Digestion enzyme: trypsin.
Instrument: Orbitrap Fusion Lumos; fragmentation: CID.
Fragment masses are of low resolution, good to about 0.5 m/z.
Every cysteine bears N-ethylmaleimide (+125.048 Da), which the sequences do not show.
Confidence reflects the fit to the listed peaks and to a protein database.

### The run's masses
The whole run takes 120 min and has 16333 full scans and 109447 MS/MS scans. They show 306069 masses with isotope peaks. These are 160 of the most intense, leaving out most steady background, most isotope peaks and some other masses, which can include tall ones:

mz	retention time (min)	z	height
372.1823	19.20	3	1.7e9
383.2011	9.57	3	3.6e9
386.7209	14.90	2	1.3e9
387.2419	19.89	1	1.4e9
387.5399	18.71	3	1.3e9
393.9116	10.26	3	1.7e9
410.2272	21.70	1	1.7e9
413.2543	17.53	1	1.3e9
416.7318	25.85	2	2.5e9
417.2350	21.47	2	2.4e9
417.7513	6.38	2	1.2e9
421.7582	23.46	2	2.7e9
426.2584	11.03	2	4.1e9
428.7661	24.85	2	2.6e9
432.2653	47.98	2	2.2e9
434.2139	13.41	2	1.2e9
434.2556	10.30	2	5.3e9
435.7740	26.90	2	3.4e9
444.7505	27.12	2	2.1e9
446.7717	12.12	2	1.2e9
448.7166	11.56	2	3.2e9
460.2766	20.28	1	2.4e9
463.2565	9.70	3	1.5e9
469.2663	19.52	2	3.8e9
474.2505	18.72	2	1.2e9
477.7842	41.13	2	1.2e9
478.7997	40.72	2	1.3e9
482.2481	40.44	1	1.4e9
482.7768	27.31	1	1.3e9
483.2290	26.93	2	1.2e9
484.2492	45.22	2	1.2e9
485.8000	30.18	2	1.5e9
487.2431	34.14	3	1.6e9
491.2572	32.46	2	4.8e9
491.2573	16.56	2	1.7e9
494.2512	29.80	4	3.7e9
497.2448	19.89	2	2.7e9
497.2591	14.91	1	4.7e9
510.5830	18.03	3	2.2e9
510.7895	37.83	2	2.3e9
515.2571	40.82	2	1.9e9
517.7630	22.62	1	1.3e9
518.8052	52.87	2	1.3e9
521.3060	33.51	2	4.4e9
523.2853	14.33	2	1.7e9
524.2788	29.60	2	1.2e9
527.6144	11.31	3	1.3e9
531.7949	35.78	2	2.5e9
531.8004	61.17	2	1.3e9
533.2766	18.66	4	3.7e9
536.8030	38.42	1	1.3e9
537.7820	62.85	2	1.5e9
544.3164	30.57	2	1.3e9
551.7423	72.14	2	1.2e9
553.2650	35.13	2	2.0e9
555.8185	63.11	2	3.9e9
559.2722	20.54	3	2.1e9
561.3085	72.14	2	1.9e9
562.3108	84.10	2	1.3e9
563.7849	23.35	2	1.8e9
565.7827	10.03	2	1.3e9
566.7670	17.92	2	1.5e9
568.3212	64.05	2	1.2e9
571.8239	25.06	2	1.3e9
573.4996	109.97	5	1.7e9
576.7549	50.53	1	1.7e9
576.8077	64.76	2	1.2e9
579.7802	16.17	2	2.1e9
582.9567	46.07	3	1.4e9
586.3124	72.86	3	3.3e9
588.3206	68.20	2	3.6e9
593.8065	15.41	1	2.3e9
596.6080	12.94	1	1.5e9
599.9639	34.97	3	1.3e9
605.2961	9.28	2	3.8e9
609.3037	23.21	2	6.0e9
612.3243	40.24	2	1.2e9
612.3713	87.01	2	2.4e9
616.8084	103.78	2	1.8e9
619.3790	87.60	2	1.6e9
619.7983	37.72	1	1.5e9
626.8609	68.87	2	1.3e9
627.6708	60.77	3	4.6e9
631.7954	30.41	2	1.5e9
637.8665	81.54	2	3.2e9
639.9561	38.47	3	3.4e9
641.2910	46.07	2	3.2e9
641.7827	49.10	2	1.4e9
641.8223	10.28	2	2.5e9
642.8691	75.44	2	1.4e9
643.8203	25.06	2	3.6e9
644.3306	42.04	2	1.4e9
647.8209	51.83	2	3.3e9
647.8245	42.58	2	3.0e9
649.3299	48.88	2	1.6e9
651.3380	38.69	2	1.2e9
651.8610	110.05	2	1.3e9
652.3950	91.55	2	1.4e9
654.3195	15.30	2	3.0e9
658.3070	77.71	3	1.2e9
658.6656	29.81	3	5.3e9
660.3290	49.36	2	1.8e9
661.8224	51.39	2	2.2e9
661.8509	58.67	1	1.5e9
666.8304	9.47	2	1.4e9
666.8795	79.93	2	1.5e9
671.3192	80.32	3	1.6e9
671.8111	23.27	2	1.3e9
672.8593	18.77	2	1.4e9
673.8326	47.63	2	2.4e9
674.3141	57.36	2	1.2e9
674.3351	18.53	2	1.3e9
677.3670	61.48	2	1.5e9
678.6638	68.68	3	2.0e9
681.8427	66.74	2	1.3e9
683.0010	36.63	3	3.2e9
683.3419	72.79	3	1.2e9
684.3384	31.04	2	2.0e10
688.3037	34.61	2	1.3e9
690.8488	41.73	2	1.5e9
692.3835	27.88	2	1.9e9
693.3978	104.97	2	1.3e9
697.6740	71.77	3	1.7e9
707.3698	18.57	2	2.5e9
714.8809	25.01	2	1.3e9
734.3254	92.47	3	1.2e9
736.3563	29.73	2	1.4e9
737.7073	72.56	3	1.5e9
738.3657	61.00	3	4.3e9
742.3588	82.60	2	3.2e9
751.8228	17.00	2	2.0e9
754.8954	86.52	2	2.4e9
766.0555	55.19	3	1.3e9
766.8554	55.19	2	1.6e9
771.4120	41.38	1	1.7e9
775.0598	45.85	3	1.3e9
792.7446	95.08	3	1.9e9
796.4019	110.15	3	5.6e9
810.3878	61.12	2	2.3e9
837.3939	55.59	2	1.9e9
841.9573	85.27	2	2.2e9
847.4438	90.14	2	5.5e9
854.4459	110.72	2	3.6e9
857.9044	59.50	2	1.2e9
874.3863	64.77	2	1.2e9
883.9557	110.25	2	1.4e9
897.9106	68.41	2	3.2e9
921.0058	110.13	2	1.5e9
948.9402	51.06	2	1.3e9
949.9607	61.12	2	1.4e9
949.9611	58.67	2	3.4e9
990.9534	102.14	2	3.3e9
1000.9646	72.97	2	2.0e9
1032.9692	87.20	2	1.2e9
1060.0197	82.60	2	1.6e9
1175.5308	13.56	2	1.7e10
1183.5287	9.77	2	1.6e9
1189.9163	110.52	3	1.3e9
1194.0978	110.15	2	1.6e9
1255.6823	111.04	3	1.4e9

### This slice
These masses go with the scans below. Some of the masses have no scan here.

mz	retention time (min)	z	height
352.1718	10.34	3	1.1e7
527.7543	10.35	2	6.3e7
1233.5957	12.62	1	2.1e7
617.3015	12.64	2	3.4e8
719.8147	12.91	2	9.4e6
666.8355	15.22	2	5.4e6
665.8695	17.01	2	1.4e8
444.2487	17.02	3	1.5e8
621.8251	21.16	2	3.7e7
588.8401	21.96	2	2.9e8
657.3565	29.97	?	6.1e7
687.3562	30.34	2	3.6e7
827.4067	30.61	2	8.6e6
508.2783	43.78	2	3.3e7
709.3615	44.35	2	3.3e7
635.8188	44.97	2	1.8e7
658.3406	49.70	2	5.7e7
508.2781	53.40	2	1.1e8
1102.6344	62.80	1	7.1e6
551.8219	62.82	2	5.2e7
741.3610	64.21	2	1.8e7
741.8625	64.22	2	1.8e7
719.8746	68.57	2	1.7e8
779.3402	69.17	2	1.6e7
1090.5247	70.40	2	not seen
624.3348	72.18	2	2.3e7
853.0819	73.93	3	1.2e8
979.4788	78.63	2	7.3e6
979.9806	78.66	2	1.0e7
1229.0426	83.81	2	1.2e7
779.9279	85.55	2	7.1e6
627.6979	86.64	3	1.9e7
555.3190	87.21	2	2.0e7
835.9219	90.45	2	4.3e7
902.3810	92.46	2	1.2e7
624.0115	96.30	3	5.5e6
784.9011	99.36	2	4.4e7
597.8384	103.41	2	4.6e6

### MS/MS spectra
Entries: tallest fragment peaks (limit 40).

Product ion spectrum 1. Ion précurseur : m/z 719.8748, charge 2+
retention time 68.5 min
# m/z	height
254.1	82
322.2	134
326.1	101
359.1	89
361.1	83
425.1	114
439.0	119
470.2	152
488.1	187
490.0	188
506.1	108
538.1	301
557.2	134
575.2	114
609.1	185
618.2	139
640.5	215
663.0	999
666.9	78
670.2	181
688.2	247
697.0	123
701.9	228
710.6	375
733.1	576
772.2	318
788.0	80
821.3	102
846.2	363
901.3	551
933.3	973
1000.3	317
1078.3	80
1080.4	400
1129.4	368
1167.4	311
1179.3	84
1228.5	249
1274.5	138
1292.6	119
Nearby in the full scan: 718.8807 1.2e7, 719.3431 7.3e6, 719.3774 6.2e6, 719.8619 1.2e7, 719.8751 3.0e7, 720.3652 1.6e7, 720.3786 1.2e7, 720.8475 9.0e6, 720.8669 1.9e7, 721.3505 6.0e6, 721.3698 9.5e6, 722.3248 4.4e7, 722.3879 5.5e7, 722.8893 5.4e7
Call: GTLSFSIDQETIK (prob. 99%)
Ion assignments:
b3-H2O+	254.1
b4+	359.1
y3+	361.1
b5-H2O+	488.1
y4+	490.0
b5+	506.1
b6-H2O+	575.2
y5+	618.2
b7-H2O+	688.2
precursor-H2O++	710.6
y6+	733.1
b8+	821.3
y7+	846.2
y8+	933.3
b10+	1078.3
y9+	1080.4
y10+	1167.4
b11+	1179.3
b12-H2O+	1274.5
b12+	1292.6

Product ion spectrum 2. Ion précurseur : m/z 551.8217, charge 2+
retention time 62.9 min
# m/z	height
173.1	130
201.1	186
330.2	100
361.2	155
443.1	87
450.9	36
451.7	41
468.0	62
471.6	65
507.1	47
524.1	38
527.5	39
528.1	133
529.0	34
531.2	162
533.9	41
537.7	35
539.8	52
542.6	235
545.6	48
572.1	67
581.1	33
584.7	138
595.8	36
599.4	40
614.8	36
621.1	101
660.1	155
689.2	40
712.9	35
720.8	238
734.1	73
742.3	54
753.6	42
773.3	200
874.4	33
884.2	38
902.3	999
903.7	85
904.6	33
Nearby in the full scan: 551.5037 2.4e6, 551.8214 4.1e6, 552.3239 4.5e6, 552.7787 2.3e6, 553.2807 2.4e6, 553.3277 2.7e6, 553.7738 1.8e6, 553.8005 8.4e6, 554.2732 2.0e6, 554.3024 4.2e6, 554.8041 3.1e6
Call: TVEIEGITLK (prob. 99%)
Ion assignments:
a2+	173.1
b2+	201.1
b3+	330.2
y3+	361.2
b4+	443.1
y8++	451.7
y5+	531.2
precursor-H2O++	542.6
b5+	572.1
y6+	660.1
b7+	742.3
y7+	773.3
y8+	902.3

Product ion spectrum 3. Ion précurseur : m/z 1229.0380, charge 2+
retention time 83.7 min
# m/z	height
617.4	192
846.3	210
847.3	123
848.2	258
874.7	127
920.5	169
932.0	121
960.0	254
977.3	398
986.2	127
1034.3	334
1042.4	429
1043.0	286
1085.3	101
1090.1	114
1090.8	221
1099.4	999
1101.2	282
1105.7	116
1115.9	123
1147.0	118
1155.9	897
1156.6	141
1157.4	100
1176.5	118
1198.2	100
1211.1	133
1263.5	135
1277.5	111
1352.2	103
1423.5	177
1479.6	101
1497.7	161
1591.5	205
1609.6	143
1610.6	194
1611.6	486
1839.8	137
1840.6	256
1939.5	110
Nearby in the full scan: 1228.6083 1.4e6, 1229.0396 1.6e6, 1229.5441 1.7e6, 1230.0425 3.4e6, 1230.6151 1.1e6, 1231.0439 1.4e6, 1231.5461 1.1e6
Call: CFFADNHGYTAASVTNDNSGLK (prob. 98%)
Ion assignments:
y8+	848.2
y17++	874.7
b7+	960.0
y10+	1034.3
b20++	1099.4
b21++	1155.9
y12+	1176.5
b10-H2O+	1263.5
y13+	1277.5
b11+	1352.2
b12+	1423.5
y15-H2O+	1479.6
y15+	1497.7
b14-H2O+	1591.5
b14+	1609.6
b17+	1939.5

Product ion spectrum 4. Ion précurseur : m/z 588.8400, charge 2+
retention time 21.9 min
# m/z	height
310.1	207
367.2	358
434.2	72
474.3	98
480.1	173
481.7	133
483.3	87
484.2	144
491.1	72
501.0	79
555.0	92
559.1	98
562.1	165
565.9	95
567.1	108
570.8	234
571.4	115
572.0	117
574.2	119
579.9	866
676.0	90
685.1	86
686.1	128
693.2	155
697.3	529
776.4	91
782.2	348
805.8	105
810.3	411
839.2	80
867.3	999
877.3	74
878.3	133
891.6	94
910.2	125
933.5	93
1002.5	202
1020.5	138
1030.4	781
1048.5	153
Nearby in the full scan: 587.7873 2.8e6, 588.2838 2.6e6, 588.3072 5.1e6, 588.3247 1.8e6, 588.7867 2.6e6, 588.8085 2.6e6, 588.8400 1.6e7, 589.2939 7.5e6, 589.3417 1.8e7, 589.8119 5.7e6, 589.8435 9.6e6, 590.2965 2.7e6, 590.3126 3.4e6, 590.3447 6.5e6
Call: REVVVNIGYK (prob. 99%)
Ion assignments:
y2+	310.1
y3+	367.2
b8++	434.2
y4+	480.1
b4+	484.2
precursor-H2O++	579.9
y6+	693.2
b6+	697.3
b7+	810.3
b8+	867.3
y9-H2O+ or a9+	1002.5
y9+	1020.5
b9+	1030.4

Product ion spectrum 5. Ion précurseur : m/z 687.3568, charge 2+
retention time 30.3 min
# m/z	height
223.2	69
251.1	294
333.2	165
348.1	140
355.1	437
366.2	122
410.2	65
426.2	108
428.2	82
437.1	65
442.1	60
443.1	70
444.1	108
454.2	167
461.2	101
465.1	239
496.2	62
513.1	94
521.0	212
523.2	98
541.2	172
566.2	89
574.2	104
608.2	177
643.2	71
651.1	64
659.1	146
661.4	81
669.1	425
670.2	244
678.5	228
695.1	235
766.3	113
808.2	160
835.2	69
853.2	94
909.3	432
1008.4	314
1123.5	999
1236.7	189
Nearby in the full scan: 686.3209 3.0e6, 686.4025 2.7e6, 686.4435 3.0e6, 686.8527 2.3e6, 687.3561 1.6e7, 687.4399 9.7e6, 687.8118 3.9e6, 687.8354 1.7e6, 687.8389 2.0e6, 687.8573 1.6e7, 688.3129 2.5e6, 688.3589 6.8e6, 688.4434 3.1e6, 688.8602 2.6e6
Call: no peptide assigned

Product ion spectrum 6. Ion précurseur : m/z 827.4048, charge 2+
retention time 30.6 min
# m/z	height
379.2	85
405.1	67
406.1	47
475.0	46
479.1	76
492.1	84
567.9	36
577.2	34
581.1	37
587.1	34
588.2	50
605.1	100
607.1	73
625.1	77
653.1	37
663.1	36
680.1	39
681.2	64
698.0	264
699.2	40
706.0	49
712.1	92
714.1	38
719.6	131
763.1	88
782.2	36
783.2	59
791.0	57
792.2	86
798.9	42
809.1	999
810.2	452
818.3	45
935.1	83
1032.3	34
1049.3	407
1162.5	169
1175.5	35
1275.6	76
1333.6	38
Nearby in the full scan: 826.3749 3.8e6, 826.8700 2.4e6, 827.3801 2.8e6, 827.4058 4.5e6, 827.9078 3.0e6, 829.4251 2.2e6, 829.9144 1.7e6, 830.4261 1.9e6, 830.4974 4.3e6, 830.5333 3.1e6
Call: TNYLINNDVQSASSK (prob. 99%)
Ion assignments:
b3+	379.2
b4-NH3+	475.0
y5+	479.1
b4+	492.1
a5+	577.2
b5-H2O+	587.1
b5-NH3+	588.2
b5+	605.1
y6+	607.1
y13++	719.6
precursor-H2O++	818.3
y9+	935.1
y10-NH3+	1032.3
y10+	1049.3
y11+	1162.5
b10+	1175.5
y12+	1275.6
b12+	1333.6

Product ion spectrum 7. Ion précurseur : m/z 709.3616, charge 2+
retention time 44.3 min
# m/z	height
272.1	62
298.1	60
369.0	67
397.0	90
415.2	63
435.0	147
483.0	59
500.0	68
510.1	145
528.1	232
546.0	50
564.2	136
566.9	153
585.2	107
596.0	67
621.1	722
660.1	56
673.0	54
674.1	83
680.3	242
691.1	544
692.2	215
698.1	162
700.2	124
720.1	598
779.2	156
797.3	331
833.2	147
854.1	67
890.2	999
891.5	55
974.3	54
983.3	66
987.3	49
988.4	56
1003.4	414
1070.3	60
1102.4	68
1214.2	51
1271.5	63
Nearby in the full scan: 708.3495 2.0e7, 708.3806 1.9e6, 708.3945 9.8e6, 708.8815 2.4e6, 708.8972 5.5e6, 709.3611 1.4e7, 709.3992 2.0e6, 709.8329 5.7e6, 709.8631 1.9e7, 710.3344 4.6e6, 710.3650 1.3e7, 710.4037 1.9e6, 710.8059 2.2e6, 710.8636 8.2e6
Call: EGEVLGIVGESGSGK (prob. 99%)
Ion assignments:
b4-H2O+	397.0
b4+	415.2
y5+	435.0
a5+	500.0
b5-H2O+	510.1
b5+	528.1
y6+	564.2
b6-H2O+	566.9
b6+	585.2
y7+	621.1
b7-H2O+	680.3
b7+	698.1
precursor-H2O++	700.2
y8+	720.1
b8-H2O+	779.2
b8+	797.3
y9+	833.2
y10+	890.2
b10+	983.3
y11+	1003.4
b11+	1070.3
y12+	1102.4

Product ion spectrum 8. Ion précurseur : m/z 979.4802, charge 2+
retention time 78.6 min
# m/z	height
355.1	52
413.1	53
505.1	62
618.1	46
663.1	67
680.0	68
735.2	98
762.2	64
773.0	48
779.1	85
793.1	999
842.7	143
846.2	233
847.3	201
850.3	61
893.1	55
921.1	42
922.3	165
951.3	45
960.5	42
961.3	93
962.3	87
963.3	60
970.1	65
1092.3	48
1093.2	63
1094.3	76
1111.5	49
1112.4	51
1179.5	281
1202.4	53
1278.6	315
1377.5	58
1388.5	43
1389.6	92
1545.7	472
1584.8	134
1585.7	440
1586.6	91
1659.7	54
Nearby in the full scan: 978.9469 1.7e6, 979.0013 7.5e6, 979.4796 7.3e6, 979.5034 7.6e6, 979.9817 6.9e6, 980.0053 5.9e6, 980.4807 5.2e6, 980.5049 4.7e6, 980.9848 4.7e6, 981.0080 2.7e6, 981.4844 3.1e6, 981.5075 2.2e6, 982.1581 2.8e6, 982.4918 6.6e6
Call: NPSNPAVVSEIDGEITMGK (prob. 99%)
Ion assignments:
b4+	413.1
b7-NH3+	663.1
y7+	735.2
b8-NH3+	762.2
b8+	779.1
y8+	850.3
y18++	922.3
y10+	1092.3
y11+	1179.5
y12+	1278.6
y13+	1377.5
y15+	1545.7
y16+	1659.7

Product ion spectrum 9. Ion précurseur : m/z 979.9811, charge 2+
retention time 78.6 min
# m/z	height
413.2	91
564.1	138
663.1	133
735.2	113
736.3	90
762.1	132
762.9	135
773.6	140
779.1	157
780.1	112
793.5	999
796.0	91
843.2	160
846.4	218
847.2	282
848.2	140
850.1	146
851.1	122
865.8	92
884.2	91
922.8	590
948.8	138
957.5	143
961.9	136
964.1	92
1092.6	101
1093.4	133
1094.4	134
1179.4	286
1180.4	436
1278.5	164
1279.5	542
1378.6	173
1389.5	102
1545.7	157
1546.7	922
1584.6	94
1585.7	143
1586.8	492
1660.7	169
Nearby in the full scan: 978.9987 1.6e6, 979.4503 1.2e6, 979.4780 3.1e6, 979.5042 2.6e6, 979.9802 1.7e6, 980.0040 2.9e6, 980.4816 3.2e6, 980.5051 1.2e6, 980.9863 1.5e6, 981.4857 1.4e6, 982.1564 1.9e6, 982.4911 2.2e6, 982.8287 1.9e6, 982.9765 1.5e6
Call: NPSNPAVVSEIDGEITMGK at M+1 (prob. 90%)
Ion assignments:
b4+	413.2
b6-NH3+	564.1
b7-NH3+	663.1
y7+	735.2
y15++	773.6
y18++	922.8
y11+	1179.4
y12+	1278.5
y15+	1545.7

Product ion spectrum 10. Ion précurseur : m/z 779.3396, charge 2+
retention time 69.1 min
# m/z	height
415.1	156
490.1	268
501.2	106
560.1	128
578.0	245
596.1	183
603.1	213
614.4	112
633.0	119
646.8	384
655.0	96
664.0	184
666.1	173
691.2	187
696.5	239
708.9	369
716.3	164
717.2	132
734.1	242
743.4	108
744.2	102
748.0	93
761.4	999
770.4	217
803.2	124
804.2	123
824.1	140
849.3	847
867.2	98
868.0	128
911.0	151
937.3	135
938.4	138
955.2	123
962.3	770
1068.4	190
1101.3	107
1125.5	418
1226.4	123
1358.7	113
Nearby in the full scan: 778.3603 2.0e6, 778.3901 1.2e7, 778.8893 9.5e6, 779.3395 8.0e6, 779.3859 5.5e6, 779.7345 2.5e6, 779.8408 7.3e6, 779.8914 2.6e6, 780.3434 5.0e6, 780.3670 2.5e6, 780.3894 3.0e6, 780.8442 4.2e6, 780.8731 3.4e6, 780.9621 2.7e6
Call: DDTTYIDMLNDGGK (prob. 99%)
Ion assignments:
b4-H2O+	415.1
y5+	490.1
b5-H2O+	578.0
b5+	596.1
y6+	603.1
b6-H2O+	691.2
b6+	708.9
y7+	734.1
precursor-H2O++	770.4
b7+	824.1
y8+	849.3
b8-H2O+	937.3
b8+	955.2
y9+	962.3
b9+	1068.4
y10+	1125.5
y11+	1226.4

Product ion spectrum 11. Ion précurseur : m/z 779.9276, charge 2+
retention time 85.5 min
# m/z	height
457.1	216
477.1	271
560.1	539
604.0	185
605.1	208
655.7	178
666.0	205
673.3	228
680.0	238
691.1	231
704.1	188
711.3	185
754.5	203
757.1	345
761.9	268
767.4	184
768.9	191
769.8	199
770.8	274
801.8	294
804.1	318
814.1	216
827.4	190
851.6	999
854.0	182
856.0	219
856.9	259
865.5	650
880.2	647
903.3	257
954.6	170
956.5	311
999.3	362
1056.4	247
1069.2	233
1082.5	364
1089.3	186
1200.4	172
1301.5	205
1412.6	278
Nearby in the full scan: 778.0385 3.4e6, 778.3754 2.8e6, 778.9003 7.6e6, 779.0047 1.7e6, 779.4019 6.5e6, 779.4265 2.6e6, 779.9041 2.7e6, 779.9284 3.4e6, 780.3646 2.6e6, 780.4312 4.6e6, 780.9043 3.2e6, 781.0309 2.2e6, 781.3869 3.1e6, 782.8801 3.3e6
Call: unidentified

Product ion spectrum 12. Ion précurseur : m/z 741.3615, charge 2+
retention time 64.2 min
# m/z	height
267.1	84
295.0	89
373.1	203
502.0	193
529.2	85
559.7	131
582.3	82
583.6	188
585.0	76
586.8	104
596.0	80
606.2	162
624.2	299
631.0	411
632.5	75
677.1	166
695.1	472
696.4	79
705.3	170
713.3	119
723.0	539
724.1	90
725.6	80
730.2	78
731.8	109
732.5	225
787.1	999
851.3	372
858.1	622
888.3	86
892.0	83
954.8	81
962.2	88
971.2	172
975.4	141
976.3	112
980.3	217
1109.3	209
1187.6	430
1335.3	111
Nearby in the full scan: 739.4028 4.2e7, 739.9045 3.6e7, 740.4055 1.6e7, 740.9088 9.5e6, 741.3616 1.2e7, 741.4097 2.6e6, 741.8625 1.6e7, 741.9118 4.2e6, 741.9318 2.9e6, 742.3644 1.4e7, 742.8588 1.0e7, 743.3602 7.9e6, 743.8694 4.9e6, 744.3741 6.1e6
Call: FFSELAGVEEPEK (prob. 99%)
Ion assignments:
a2+	267.1
b2+	295.0
y3+	373.1
y4+	502.0
y11-H2O++	585.0
a5+	596.0
b5-H2O+	606.2
b5+	624.2
y5+	631.0
b6-H2O+	677.1
b6+	695.1
y6+	730.2
precursor-H2O++	732.5
y7+	787.1
b8+	851.3
y8+	858.1
b9-H2O+	962.2
y9+	971.2
b9+	980.3
b10+	1109.3
y11+	1187.6
b12+	1335.3

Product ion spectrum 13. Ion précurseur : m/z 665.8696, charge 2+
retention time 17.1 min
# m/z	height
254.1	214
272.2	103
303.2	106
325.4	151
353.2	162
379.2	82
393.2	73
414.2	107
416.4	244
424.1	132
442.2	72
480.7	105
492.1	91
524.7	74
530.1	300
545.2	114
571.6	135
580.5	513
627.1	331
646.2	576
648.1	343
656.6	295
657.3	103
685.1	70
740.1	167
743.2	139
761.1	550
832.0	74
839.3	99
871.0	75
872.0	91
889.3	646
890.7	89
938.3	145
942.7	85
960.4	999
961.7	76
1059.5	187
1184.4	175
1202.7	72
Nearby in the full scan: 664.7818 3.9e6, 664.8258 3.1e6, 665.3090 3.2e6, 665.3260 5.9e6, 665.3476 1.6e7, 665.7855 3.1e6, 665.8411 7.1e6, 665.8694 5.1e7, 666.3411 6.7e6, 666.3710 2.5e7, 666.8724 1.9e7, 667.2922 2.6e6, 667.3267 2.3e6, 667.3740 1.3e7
Call: GLTVAQDTELRK (prob. 99%)
Ion assignments:
b3-H2O+	254.1
b3+	272.2
y2+	303.2
b4-H2O+	353.2
a5+	414.2
y3+	416.4
b5-H2O+	424.1
b5+	442.2
y8++	480.7
y9++	530.1
y4+	545.2
y10++	580.5
y5+	646.2
precursor-H2O++	656.6
b7+	685.1
y6+	761.1
y7+	889.3
y8+	960.4
y9+	1059.5
b11+	1184.4

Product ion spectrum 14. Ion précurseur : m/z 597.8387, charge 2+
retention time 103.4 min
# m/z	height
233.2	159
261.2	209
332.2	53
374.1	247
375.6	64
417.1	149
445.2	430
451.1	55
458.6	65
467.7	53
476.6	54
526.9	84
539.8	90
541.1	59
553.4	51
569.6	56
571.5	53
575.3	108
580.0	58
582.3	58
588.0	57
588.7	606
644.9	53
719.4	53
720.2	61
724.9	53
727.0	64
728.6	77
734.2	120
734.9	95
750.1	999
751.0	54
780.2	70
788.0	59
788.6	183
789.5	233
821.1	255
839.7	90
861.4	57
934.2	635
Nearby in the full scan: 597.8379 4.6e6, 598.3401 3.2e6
Call: LFLAPMAYLR (prob. 99%)
Ion assignments:
a2+	233.2
b2+	261.2
b3+	374.1
y6++	375.6
a4+	417.1
b4+	445.2
y3+	451.1
y8++	467.7
y9++	541.1
precursor-H2O++	588.7
y6+	750.1
y6+ 13C	751.0
y7+	821.1
y8+	934.2

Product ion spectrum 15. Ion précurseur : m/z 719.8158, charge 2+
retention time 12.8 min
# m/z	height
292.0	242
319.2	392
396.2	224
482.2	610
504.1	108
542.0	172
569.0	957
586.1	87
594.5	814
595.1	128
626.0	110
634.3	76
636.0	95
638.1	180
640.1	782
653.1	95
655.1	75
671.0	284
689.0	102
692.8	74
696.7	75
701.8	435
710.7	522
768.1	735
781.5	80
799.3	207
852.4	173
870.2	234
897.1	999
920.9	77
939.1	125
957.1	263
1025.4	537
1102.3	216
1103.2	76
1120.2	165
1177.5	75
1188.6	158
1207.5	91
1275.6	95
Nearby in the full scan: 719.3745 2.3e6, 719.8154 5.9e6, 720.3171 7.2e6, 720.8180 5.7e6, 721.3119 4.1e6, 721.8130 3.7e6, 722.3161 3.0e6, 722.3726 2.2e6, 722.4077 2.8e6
Call: YSYQEQASYSGR (prob. 99%)
Ion assignments:
y3+	319.2
y4+	482.2
y9-H2O++	504.1
b4+	542.0
y5+	569.0
y10++	594.5
y11++	638.1
y6+	640.1
b5-H2O+	653.1
b5+	671.0
precursor-H2O++	710.7
y7+	768.1
b6+	799.3
b7+	870.2
y8+	897.1
b8-H2O+	939.1
b8+	957.1
y9+	1025.4
b9-H2O+	1102.3
b9+	1120.2
y10+	1188.6
b10+	1207.5
y11+	1275.6

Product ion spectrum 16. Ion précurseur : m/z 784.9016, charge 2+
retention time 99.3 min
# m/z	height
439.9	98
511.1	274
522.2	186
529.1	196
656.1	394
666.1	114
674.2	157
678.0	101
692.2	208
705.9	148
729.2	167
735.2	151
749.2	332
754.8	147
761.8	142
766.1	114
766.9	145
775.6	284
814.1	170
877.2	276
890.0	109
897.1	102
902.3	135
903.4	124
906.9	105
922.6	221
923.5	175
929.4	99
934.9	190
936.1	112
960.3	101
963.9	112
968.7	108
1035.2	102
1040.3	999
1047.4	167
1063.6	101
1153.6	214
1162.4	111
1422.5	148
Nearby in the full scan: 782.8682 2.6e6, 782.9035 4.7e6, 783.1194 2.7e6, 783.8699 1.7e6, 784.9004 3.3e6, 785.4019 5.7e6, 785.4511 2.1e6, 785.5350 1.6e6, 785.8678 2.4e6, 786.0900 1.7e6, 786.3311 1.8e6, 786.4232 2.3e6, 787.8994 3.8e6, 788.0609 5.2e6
Call: GTADAIYQNLDFLK (prob. 99%)
Ion assignments:
b6-H2O+	511.1
y4+	522.2
b6+	529.1
b7-H2O+	674.2
b7+	692.2
y12++	705.9
y6+	749.2
precursor-H2O++	775.6
y7+	877.2
y8+	1040.3
b10+	1047.4
y9+	1153.6
b11+	1162.4
b13+	1422.5

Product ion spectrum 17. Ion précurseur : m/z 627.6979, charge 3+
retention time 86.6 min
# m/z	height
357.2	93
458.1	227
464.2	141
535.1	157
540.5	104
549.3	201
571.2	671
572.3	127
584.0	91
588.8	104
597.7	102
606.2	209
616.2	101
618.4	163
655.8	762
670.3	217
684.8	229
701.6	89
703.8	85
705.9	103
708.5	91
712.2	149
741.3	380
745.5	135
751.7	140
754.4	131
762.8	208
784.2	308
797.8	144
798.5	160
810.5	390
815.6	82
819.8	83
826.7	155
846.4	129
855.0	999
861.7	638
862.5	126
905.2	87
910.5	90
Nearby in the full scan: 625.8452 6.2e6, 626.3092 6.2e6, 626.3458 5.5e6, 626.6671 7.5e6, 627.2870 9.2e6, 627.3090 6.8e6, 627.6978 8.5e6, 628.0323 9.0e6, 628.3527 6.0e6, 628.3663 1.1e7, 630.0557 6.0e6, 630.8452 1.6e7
Call: TANLLREEGLNVITLPK (prob. 99%)
Ion assignments:
y4+	458.1
b8++	464.2
b10++	549.3
y5+	571.2
y5+ 13C	572.3
b11++	606.2
b12++	655.8
y6+	670.3
y12++	684.8
b13++	712.2
y13++	741.3
b14++	762.8
y7+	784.2
y14++	797.8
b15-H2O++	810.5
b15++	819.8
y15++	855.0

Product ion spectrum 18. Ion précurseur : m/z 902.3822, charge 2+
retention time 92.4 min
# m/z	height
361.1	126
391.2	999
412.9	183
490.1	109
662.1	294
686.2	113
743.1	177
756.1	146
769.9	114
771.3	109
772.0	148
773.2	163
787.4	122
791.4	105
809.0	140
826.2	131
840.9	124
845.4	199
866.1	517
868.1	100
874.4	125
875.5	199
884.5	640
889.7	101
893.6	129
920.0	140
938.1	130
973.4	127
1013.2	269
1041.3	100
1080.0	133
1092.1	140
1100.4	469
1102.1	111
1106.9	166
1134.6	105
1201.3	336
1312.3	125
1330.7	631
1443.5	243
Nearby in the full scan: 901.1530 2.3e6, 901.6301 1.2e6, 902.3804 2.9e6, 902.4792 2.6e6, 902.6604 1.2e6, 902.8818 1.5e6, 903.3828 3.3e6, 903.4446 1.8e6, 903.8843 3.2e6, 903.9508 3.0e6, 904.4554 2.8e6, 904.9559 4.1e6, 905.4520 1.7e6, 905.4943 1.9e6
Call: NDMIETSFGFDTACK (prob. 99%)
Ion assignments:
b3+	361.1
y5+	662.1
b6-H2O+	686.2
b7-H2O+	773.2
y6+	809.0
y14++	845.4
y7+	866.1
b8-H2O+	920.0
b8+	938.1
y8+	1013.2
y9+	1100.4
y10+	1201.3
y11-H2O+	1312.3
y11+	1330.7
y12+	1443.5

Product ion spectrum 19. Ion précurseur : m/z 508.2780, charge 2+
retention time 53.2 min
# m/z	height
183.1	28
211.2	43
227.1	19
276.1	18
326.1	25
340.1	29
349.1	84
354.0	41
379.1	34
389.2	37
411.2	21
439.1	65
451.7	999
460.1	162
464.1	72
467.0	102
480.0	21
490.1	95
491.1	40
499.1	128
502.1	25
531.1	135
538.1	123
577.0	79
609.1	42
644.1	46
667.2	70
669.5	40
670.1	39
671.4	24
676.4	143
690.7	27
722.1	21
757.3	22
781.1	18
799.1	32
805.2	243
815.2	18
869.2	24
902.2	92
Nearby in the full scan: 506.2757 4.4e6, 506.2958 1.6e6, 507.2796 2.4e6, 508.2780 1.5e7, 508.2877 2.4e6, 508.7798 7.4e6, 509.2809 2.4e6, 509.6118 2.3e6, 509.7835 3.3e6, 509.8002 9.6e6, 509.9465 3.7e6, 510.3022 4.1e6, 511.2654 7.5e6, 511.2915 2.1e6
Call: LPEVIDAMK (prob. 99%)
Ion assignments:
a2+	183.1
b2+	211.2
b3+	340.1
y3+	349.1
a4+	411.2
b4+	439.1
y8++	451.7
y4+	464.1
precursor-H2O++	499.1
b6+	667.2
y6+	676.4
y7+	805.2
b8+	869.2
y8+	902.2

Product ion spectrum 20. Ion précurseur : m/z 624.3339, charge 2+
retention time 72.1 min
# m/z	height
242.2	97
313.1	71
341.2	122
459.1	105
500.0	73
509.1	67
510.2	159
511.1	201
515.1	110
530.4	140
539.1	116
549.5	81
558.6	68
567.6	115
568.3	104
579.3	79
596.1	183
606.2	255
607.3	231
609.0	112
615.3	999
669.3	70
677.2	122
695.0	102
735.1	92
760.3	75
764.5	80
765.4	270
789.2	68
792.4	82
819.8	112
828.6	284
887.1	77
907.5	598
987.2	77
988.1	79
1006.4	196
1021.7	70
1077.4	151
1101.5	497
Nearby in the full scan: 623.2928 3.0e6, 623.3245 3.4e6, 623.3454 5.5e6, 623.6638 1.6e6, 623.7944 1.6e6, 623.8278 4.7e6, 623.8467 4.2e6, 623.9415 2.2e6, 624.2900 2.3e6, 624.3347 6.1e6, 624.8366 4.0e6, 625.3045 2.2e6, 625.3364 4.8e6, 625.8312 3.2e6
Call: GIAVDDFAQAIK (prob. 99%)
Ion assignments:
b3+ or y2-H2O+	242.2
b4+	341.2
y4+	459.1
y5+ or y10-H2O++	530.4
y10++	539.1
y11++	596.1
precursor-H2O++	615.3
y6+	677.2
b8+	789.2
y7+	792.4
y8+	907.5
y9+	1006.4
y10+	1077.4
b11+	1101.5

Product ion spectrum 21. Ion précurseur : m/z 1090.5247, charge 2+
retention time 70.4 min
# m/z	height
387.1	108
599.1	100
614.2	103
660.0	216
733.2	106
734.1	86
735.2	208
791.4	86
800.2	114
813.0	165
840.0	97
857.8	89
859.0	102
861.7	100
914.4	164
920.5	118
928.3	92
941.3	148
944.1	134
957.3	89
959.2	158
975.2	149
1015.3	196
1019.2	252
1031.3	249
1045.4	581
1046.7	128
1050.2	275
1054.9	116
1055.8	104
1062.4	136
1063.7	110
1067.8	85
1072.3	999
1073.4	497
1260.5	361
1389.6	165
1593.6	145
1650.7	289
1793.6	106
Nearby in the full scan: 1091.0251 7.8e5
Call: SSNQLGGFEGGMTNGEQVIVR (prob. 98%)
Ion assignments:
y3+	387.1
y5+	614.2
b8+	791.4
y8+	914.4
b10-H2O+	959.2
y12+	1260.5
y13+	1389.6
y15+	1593.6
y16+	1650.7
b18+	1793.6

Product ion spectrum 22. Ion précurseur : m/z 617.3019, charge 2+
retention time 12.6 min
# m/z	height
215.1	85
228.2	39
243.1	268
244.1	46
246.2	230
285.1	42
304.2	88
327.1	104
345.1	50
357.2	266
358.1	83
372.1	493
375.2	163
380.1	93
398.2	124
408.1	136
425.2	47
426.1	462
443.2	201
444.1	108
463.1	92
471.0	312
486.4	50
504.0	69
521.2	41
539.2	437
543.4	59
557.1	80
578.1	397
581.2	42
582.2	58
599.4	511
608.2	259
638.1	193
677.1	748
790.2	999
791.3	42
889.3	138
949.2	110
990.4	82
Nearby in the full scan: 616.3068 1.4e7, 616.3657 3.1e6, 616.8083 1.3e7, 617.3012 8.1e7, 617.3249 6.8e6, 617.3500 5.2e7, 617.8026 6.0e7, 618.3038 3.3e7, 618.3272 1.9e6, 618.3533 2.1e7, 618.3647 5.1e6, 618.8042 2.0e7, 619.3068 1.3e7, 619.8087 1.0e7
Call: ENTVIVDGSGDK (prob. 99%)
Ion assignments:
b3-H2O+	327.1
b3+	345.1
b4-H2O+	426.1
b4+	444.1
y5+	463.1
b5-H2O+	539.2
b5+	557.1
y6+	578.1
precursor-H2O++	608.2
b6-H2O+	638.1
y7+	677.1
y8+	790.2
y8+ 13C	791.3
y9+	889.3
y10+	990.4

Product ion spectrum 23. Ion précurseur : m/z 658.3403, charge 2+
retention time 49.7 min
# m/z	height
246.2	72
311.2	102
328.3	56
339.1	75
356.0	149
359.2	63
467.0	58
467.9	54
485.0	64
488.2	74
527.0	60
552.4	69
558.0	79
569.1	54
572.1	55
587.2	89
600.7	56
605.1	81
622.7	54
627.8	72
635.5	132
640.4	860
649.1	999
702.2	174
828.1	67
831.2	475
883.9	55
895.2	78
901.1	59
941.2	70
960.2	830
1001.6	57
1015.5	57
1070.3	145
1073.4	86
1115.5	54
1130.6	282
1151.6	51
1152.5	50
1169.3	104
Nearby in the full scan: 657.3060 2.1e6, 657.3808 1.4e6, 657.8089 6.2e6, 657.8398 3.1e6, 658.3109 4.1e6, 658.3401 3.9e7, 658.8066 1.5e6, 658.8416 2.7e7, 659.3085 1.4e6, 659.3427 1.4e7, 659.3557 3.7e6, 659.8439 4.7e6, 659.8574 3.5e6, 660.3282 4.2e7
Call: ANGLEEDVEIVK (prob. 99%)
Ion assignments:
y2+	246.2
b4-NH3+	339.1
b4+	356.0
y3+	359.2
b5-H2O+	467.0
b5+	485.0
y4+	488.2
y5-H2O+	569.1
y5+	587.2
y11++	622.7
precursor-H2O++	649.1
y6+	702.2
b8+	828.1
y7+	831.2
y8+	960.2
b10+	1070.3
y9+	1073.4
y10+	1130.6
b11+	1169.3

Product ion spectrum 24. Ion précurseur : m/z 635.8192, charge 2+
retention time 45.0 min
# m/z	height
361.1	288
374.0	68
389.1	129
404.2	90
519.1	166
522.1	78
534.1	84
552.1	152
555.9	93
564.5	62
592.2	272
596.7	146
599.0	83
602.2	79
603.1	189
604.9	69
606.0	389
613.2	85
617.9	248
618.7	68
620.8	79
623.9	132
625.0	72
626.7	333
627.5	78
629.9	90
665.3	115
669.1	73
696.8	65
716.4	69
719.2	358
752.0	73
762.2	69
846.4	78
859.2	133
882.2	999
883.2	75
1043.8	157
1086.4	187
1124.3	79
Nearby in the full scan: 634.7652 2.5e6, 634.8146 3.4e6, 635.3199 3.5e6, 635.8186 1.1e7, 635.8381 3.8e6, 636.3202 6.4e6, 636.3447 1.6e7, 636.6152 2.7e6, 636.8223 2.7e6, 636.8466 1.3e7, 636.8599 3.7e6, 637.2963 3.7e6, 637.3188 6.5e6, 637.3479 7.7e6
Call: SPGFYISN(deam)GTVK (prob. 98%)
Ion assignments:
a4+	361.1
b4+	389.1
y4+	404.2
y5+	519.1
b5-H2O+	534.1
b5+	552.1
y11++	592.2
y6+	606.0
precursor-H2O++	626.7
b6+	665.3
y7+	719.2
b7+	752.0
y8+	882.2
y8+ 13C	883.2
y10+	1086.4
b11+	1124.3

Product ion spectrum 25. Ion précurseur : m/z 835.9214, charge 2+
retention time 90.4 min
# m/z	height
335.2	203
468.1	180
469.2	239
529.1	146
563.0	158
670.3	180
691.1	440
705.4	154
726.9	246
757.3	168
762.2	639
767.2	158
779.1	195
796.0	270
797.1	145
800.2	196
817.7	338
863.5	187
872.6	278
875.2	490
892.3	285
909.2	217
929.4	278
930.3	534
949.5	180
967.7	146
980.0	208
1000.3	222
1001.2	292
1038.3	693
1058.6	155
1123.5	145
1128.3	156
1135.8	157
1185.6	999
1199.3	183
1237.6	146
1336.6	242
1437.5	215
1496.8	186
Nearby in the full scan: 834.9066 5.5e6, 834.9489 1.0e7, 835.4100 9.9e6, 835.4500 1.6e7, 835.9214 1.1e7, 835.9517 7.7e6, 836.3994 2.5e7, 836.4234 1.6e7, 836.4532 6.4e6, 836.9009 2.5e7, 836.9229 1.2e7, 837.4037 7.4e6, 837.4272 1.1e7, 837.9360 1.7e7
Call: GGNSGIFYLAQEVTSK (prob. 99%)
Ion assignments:
y3+	335.2
b6-H2O+	468.1
b6-NH3+	469.2
y5+	563.0
y6+	691.1
y7+	762.2
b8-NH3+ or y14++	779.1
b8+	796.0
b8+ 13C	797.1
y8+	875.2
b9-NH3+	892.3
b9+	909.2
y9+	1038.3
y10+	1185.6
b13+	1336.6
b14+	1437.5

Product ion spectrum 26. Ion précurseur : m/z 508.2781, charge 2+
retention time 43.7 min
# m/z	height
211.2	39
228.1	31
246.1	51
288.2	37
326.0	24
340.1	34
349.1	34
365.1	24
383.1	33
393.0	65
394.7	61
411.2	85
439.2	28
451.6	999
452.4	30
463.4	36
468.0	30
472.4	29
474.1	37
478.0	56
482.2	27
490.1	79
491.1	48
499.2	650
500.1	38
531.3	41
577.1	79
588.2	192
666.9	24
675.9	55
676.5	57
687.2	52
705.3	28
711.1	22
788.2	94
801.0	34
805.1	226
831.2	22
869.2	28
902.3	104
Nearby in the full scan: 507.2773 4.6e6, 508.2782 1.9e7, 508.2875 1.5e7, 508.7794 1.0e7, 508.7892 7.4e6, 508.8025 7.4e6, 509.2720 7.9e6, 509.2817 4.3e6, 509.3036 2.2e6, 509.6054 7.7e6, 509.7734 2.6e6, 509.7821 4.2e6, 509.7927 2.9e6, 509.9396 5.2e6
The same precursor as scan 19, but 9 min earlier. Recurring here: that scan's b2+, b3+, b4+, b8+, y3+, y7+, y8+ and y8++.
Call: LPEVIDAMK (prob. 98%)
Ion assignments:
b2+	211.2
b3+	340.1
y3+	349.1
a4+	411.2
b4+	439.2
y8++	451.6
precursor-H2O++	499.2
y5+	577.1
y7-NH3+	788.2
y7+	805.1
b8+	869.2
y8+	902.3

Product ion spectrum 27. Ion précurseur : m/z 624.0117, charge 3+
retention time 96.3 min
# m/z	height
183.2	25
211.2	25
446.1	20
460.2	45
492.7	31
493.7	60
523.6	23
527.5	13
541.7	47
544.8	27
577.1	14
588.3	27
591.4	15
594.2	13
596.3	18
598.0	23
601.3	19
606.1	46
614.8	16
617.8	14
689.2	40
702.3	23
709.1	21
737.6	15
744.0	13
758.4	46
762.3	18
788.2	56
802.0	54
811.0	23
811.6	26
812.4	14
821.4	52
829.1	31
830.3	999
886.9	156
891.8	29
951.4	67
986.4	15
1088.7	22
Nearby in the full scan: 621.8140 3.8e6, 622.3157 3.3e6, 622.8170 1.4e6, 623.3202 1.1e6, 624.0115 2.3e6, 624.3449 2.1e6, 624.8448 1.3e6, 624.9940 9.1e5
Call: PIGSWQLHYVTLQVTK (prob. 99%)
Ion assignments:
a2+	183.2
b2+	211.2
b8++	460.2
b9++	541.7
y9++	544.8
y5+	588.3
y12++	758.4
y7+	788.2
y13++	802.0
y14-H2O++	821.4
y14++	830.3
y15++	886.9
y8+	951.4
y9+	1088.7

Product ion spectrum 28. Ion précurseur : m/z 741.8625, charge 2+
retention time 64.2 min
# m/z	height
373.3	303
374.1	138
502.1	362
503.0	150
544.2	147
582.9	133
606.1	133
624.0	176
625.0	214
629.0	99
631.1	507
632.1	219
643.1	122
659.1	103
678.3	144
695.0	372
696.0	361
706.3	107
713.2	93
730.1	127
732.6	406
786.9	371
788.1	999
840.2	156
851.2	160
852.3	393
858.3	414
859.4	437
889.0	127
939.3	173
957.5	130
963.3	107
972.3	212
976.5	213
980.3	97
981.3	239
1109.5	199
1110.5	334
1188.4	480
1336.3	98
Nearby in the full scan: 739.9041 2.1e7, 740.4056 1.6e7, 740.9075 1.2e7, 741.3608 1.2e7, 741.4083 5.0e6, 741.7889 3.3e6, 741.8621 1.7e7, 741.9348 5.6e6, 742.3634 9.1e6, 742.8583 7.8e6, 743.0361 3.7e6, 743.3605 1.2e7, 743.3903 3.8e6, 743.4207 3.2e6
Call: FFSELAGVEEPEK at M+1 (prob. 99%)
Ion assignments:
y3+	373.3
y4+	502.1
y4+ 13C	503.0
b5-H2O+	606.1
b5+	624.0
y5+	631.1
y5+ 13C	632.1
b6+	695.0
y6-NH3+	713.2
y6+	730.1
precursor-H2O++	732.6
y7+	786.9
y8-H2O+	840.2
b8+	851.2
y8+	858.3
b9+	980.3
b10+	1109.5
b11-H2O+	1188.4

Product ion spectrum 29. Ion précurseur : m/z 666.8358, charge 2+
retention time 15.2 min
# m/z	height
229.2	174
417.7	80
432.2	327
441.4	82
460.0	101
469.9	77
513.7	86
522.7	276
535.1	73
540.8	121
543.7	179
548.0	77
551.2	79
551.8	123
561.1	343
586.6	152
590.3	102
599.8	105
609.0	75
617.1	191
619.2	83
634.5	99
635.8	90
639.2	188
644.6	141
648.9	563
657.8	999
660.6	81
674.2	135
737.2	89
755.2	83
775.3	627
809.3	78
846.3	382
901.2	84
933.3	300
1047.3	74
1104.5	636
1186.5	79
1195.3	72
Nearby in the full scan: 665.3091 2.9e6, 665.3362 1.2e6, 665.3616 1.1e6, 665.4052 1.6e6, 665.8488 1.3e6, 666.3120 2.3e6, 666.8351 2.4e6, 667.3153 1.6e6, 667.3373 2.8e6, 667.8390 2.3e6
Call: VEGNSATIEGVEK (prob. 99%)
Ion assignments:
b2+	229.2
y4+	432.2
b5-NH3+	469.9
y11-H2O++	543.7
y5+	561.1
y12++	617.1
precursor-H2O++	657.8
y6+	674.2
b8-NH3+	755.2
y7+	775.3
y8+	846.3
b9+	901.2
y9+	933.3
y10+	1047.3
y11+	1104.5
b12+	1186.5

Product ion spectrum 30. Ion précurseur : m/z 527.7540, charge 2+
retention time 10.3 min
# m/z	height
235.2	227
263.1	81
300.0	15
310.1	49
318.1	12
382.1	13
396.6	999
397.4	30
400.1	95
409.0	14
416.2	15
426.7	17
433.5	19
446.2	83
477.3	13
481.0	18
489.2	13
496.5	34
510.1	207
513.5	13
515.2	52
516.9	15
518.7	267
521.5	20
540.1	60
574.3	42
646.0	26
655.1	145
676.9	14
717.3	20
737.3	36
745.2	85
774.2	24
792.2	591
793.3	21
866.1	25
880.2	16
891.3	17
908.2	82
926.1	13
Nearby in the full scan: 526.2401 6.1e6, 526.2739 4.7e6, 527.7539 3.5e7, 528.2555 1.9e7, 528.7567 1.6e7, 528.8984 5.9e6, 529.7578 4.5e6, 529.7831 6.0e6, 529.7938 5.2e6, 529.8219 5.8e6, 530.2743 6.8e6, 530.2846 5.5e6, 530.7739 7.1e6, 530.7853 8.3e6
Call: YVHDMVYK (prob. 99%)
Ion assignments:
a2+	235.2
b2+	263.1
y2+	310.1
y6++	396.6
b3+	400.1
y7++	446.2
b4+	515.2
precursor-H2O++	518.7
y4+	540.1
b5+	646.0
y5+	655.1
a6+	717.3
b6+	745.2
y6-H2O+	774.2
y6+	792.2
y6+ 13C	793.3
b7+	908.2

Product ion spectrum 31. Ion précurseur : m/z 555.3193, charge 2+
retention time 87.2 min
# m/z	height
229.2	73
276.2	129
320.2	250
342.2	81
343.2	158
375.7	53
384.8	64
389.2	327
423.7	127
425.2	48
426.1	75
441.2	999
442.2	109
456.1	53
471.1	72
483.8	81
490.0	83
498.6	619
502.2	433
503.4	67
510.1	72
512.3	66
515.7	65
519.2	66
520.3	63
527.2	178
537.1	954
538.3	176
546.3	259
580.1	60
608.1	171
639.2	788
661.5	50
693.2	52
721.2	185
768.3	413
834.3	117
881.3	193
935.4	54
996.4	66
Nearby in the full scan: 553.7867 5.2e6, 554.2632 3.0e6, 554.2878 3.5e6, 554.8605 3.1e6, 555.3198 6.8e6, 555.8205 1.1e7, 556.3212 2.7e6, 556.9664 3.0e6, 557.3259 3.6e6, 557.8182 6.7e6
Call: LDLEHLLTR (prob. 99%)
Ion assignments:
b2+	229.2
y2+	276.2
y5++	320.2
b3+	342.2
y6-H2O++	375.7
y6++	384.8
y3+	389.2
y7++	441.2
b4+	471.1
y8++	498.6
y4+	502.2
precursor-H2O++	546.3
a5+	580.1
b5+	608.1
y5+	639.2
a6+	693.2
b6+	721.2
y6+	768.3
b7+	834.3
y7+	881.3
b8+	935.4
y8+	996.4

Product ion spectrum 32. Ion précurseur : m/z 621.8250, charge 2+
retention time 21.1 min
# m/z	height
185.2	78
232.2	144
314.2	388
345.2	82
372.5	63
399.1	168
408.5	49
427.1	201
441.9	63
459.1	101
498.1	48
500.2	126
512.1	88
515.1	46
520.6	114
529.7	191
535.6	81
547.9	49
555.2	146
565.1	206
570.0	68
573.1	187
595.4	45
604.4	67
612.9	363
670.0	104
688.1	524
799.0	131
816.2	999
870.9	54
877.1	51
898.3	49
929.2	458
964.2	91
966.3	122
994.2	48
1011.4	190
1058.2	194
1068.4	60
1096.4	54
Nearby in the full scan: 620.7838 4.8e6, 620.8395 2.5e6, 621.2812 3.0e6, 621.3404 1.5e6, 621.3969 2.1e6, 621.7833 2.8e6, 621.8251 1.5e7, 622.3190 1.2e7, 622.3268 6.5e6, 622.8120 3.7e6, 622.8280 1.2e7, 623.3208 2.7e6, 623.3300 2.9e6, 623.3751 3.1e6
Call: VVELNDNNIGR (prob. 99%)
Ion assignments:
y2+	232.2
y3+	345.2
y4+	459.1
b5+	555.2
y5+	573.1
precursor-H2O++	612.9
b6+ or y6-H2O+	670.0
y6+	688.1
b9-NH3+	994.2
b9+	1011.4
b10+	1068.4

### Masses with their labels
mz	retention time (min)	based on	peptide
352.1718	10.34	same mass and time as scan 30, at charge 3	YVHDMVYK
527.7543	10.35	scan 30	YVHDMVYK
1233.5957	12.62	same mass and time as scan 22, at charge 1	ENTVIVDGSGDK
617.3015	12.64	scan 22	ENTVIVDGSGDK
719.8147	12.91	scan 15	YSYQEQASYSGR
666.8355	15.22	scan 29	VEGNSATIEGVEK
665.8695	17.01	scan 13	GLTVAQDTELRK
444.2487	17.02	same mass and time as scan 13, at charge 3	GLTVAQDTELRK
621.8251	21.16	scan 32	VVELNDNNIGR
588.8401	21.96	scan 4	REVVVNIGYK
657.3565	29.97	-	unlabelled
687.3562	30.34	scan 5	unlabelled
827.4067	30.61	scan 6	TNYLINNDVQSASSK
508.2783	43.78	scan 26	LPEVIDAMK
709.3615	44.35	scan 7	EGEVLGIVGESGSGK
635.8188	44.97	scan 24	SPGFYISN(deam)GTVK
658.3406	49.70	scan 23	ANGLEEDVEIVK
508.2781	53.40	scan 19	LPEVIDAMK
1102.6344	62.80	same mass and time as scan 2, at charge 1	TVEIEGITLK
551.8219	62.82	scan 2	TVEIEGITLK
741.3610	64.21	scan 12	FFSELAGVEEPEK
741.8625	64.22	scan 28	FFSELAGVEEPEK at M+1
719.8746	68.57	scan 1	GTLSFSIDQETIK
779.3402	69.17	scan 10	DDTTYIDMLNDGGK
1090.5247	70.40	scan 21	SSNQLGGFEGGMTNGEQVIVR
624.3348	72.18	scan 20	GIAVDDFAQAIK
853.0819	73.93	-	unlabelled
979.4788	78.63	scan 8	NPSNPAVVSEIDGEITMGK
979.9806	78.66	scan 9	NPSNPAVVSEIDGEITMGK at M+1
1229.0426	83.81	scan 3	CFFADNHGYTAASVTNDNSGLK
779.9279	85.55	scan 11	unlabelled
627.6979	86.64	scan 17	TANLLREEGLNVITLPK
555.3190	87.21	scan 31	LDLEHLLTR
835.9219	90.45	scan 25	GGNSGIFYLAQEVTSK
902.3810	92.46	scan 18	NDMIETSFGFDTACK
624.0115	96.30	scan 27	PIGSWQLHYVTLQVTK
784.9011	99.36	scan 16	GTADAIYQNLDFLK
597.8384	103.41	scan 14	LFLAPMAYLR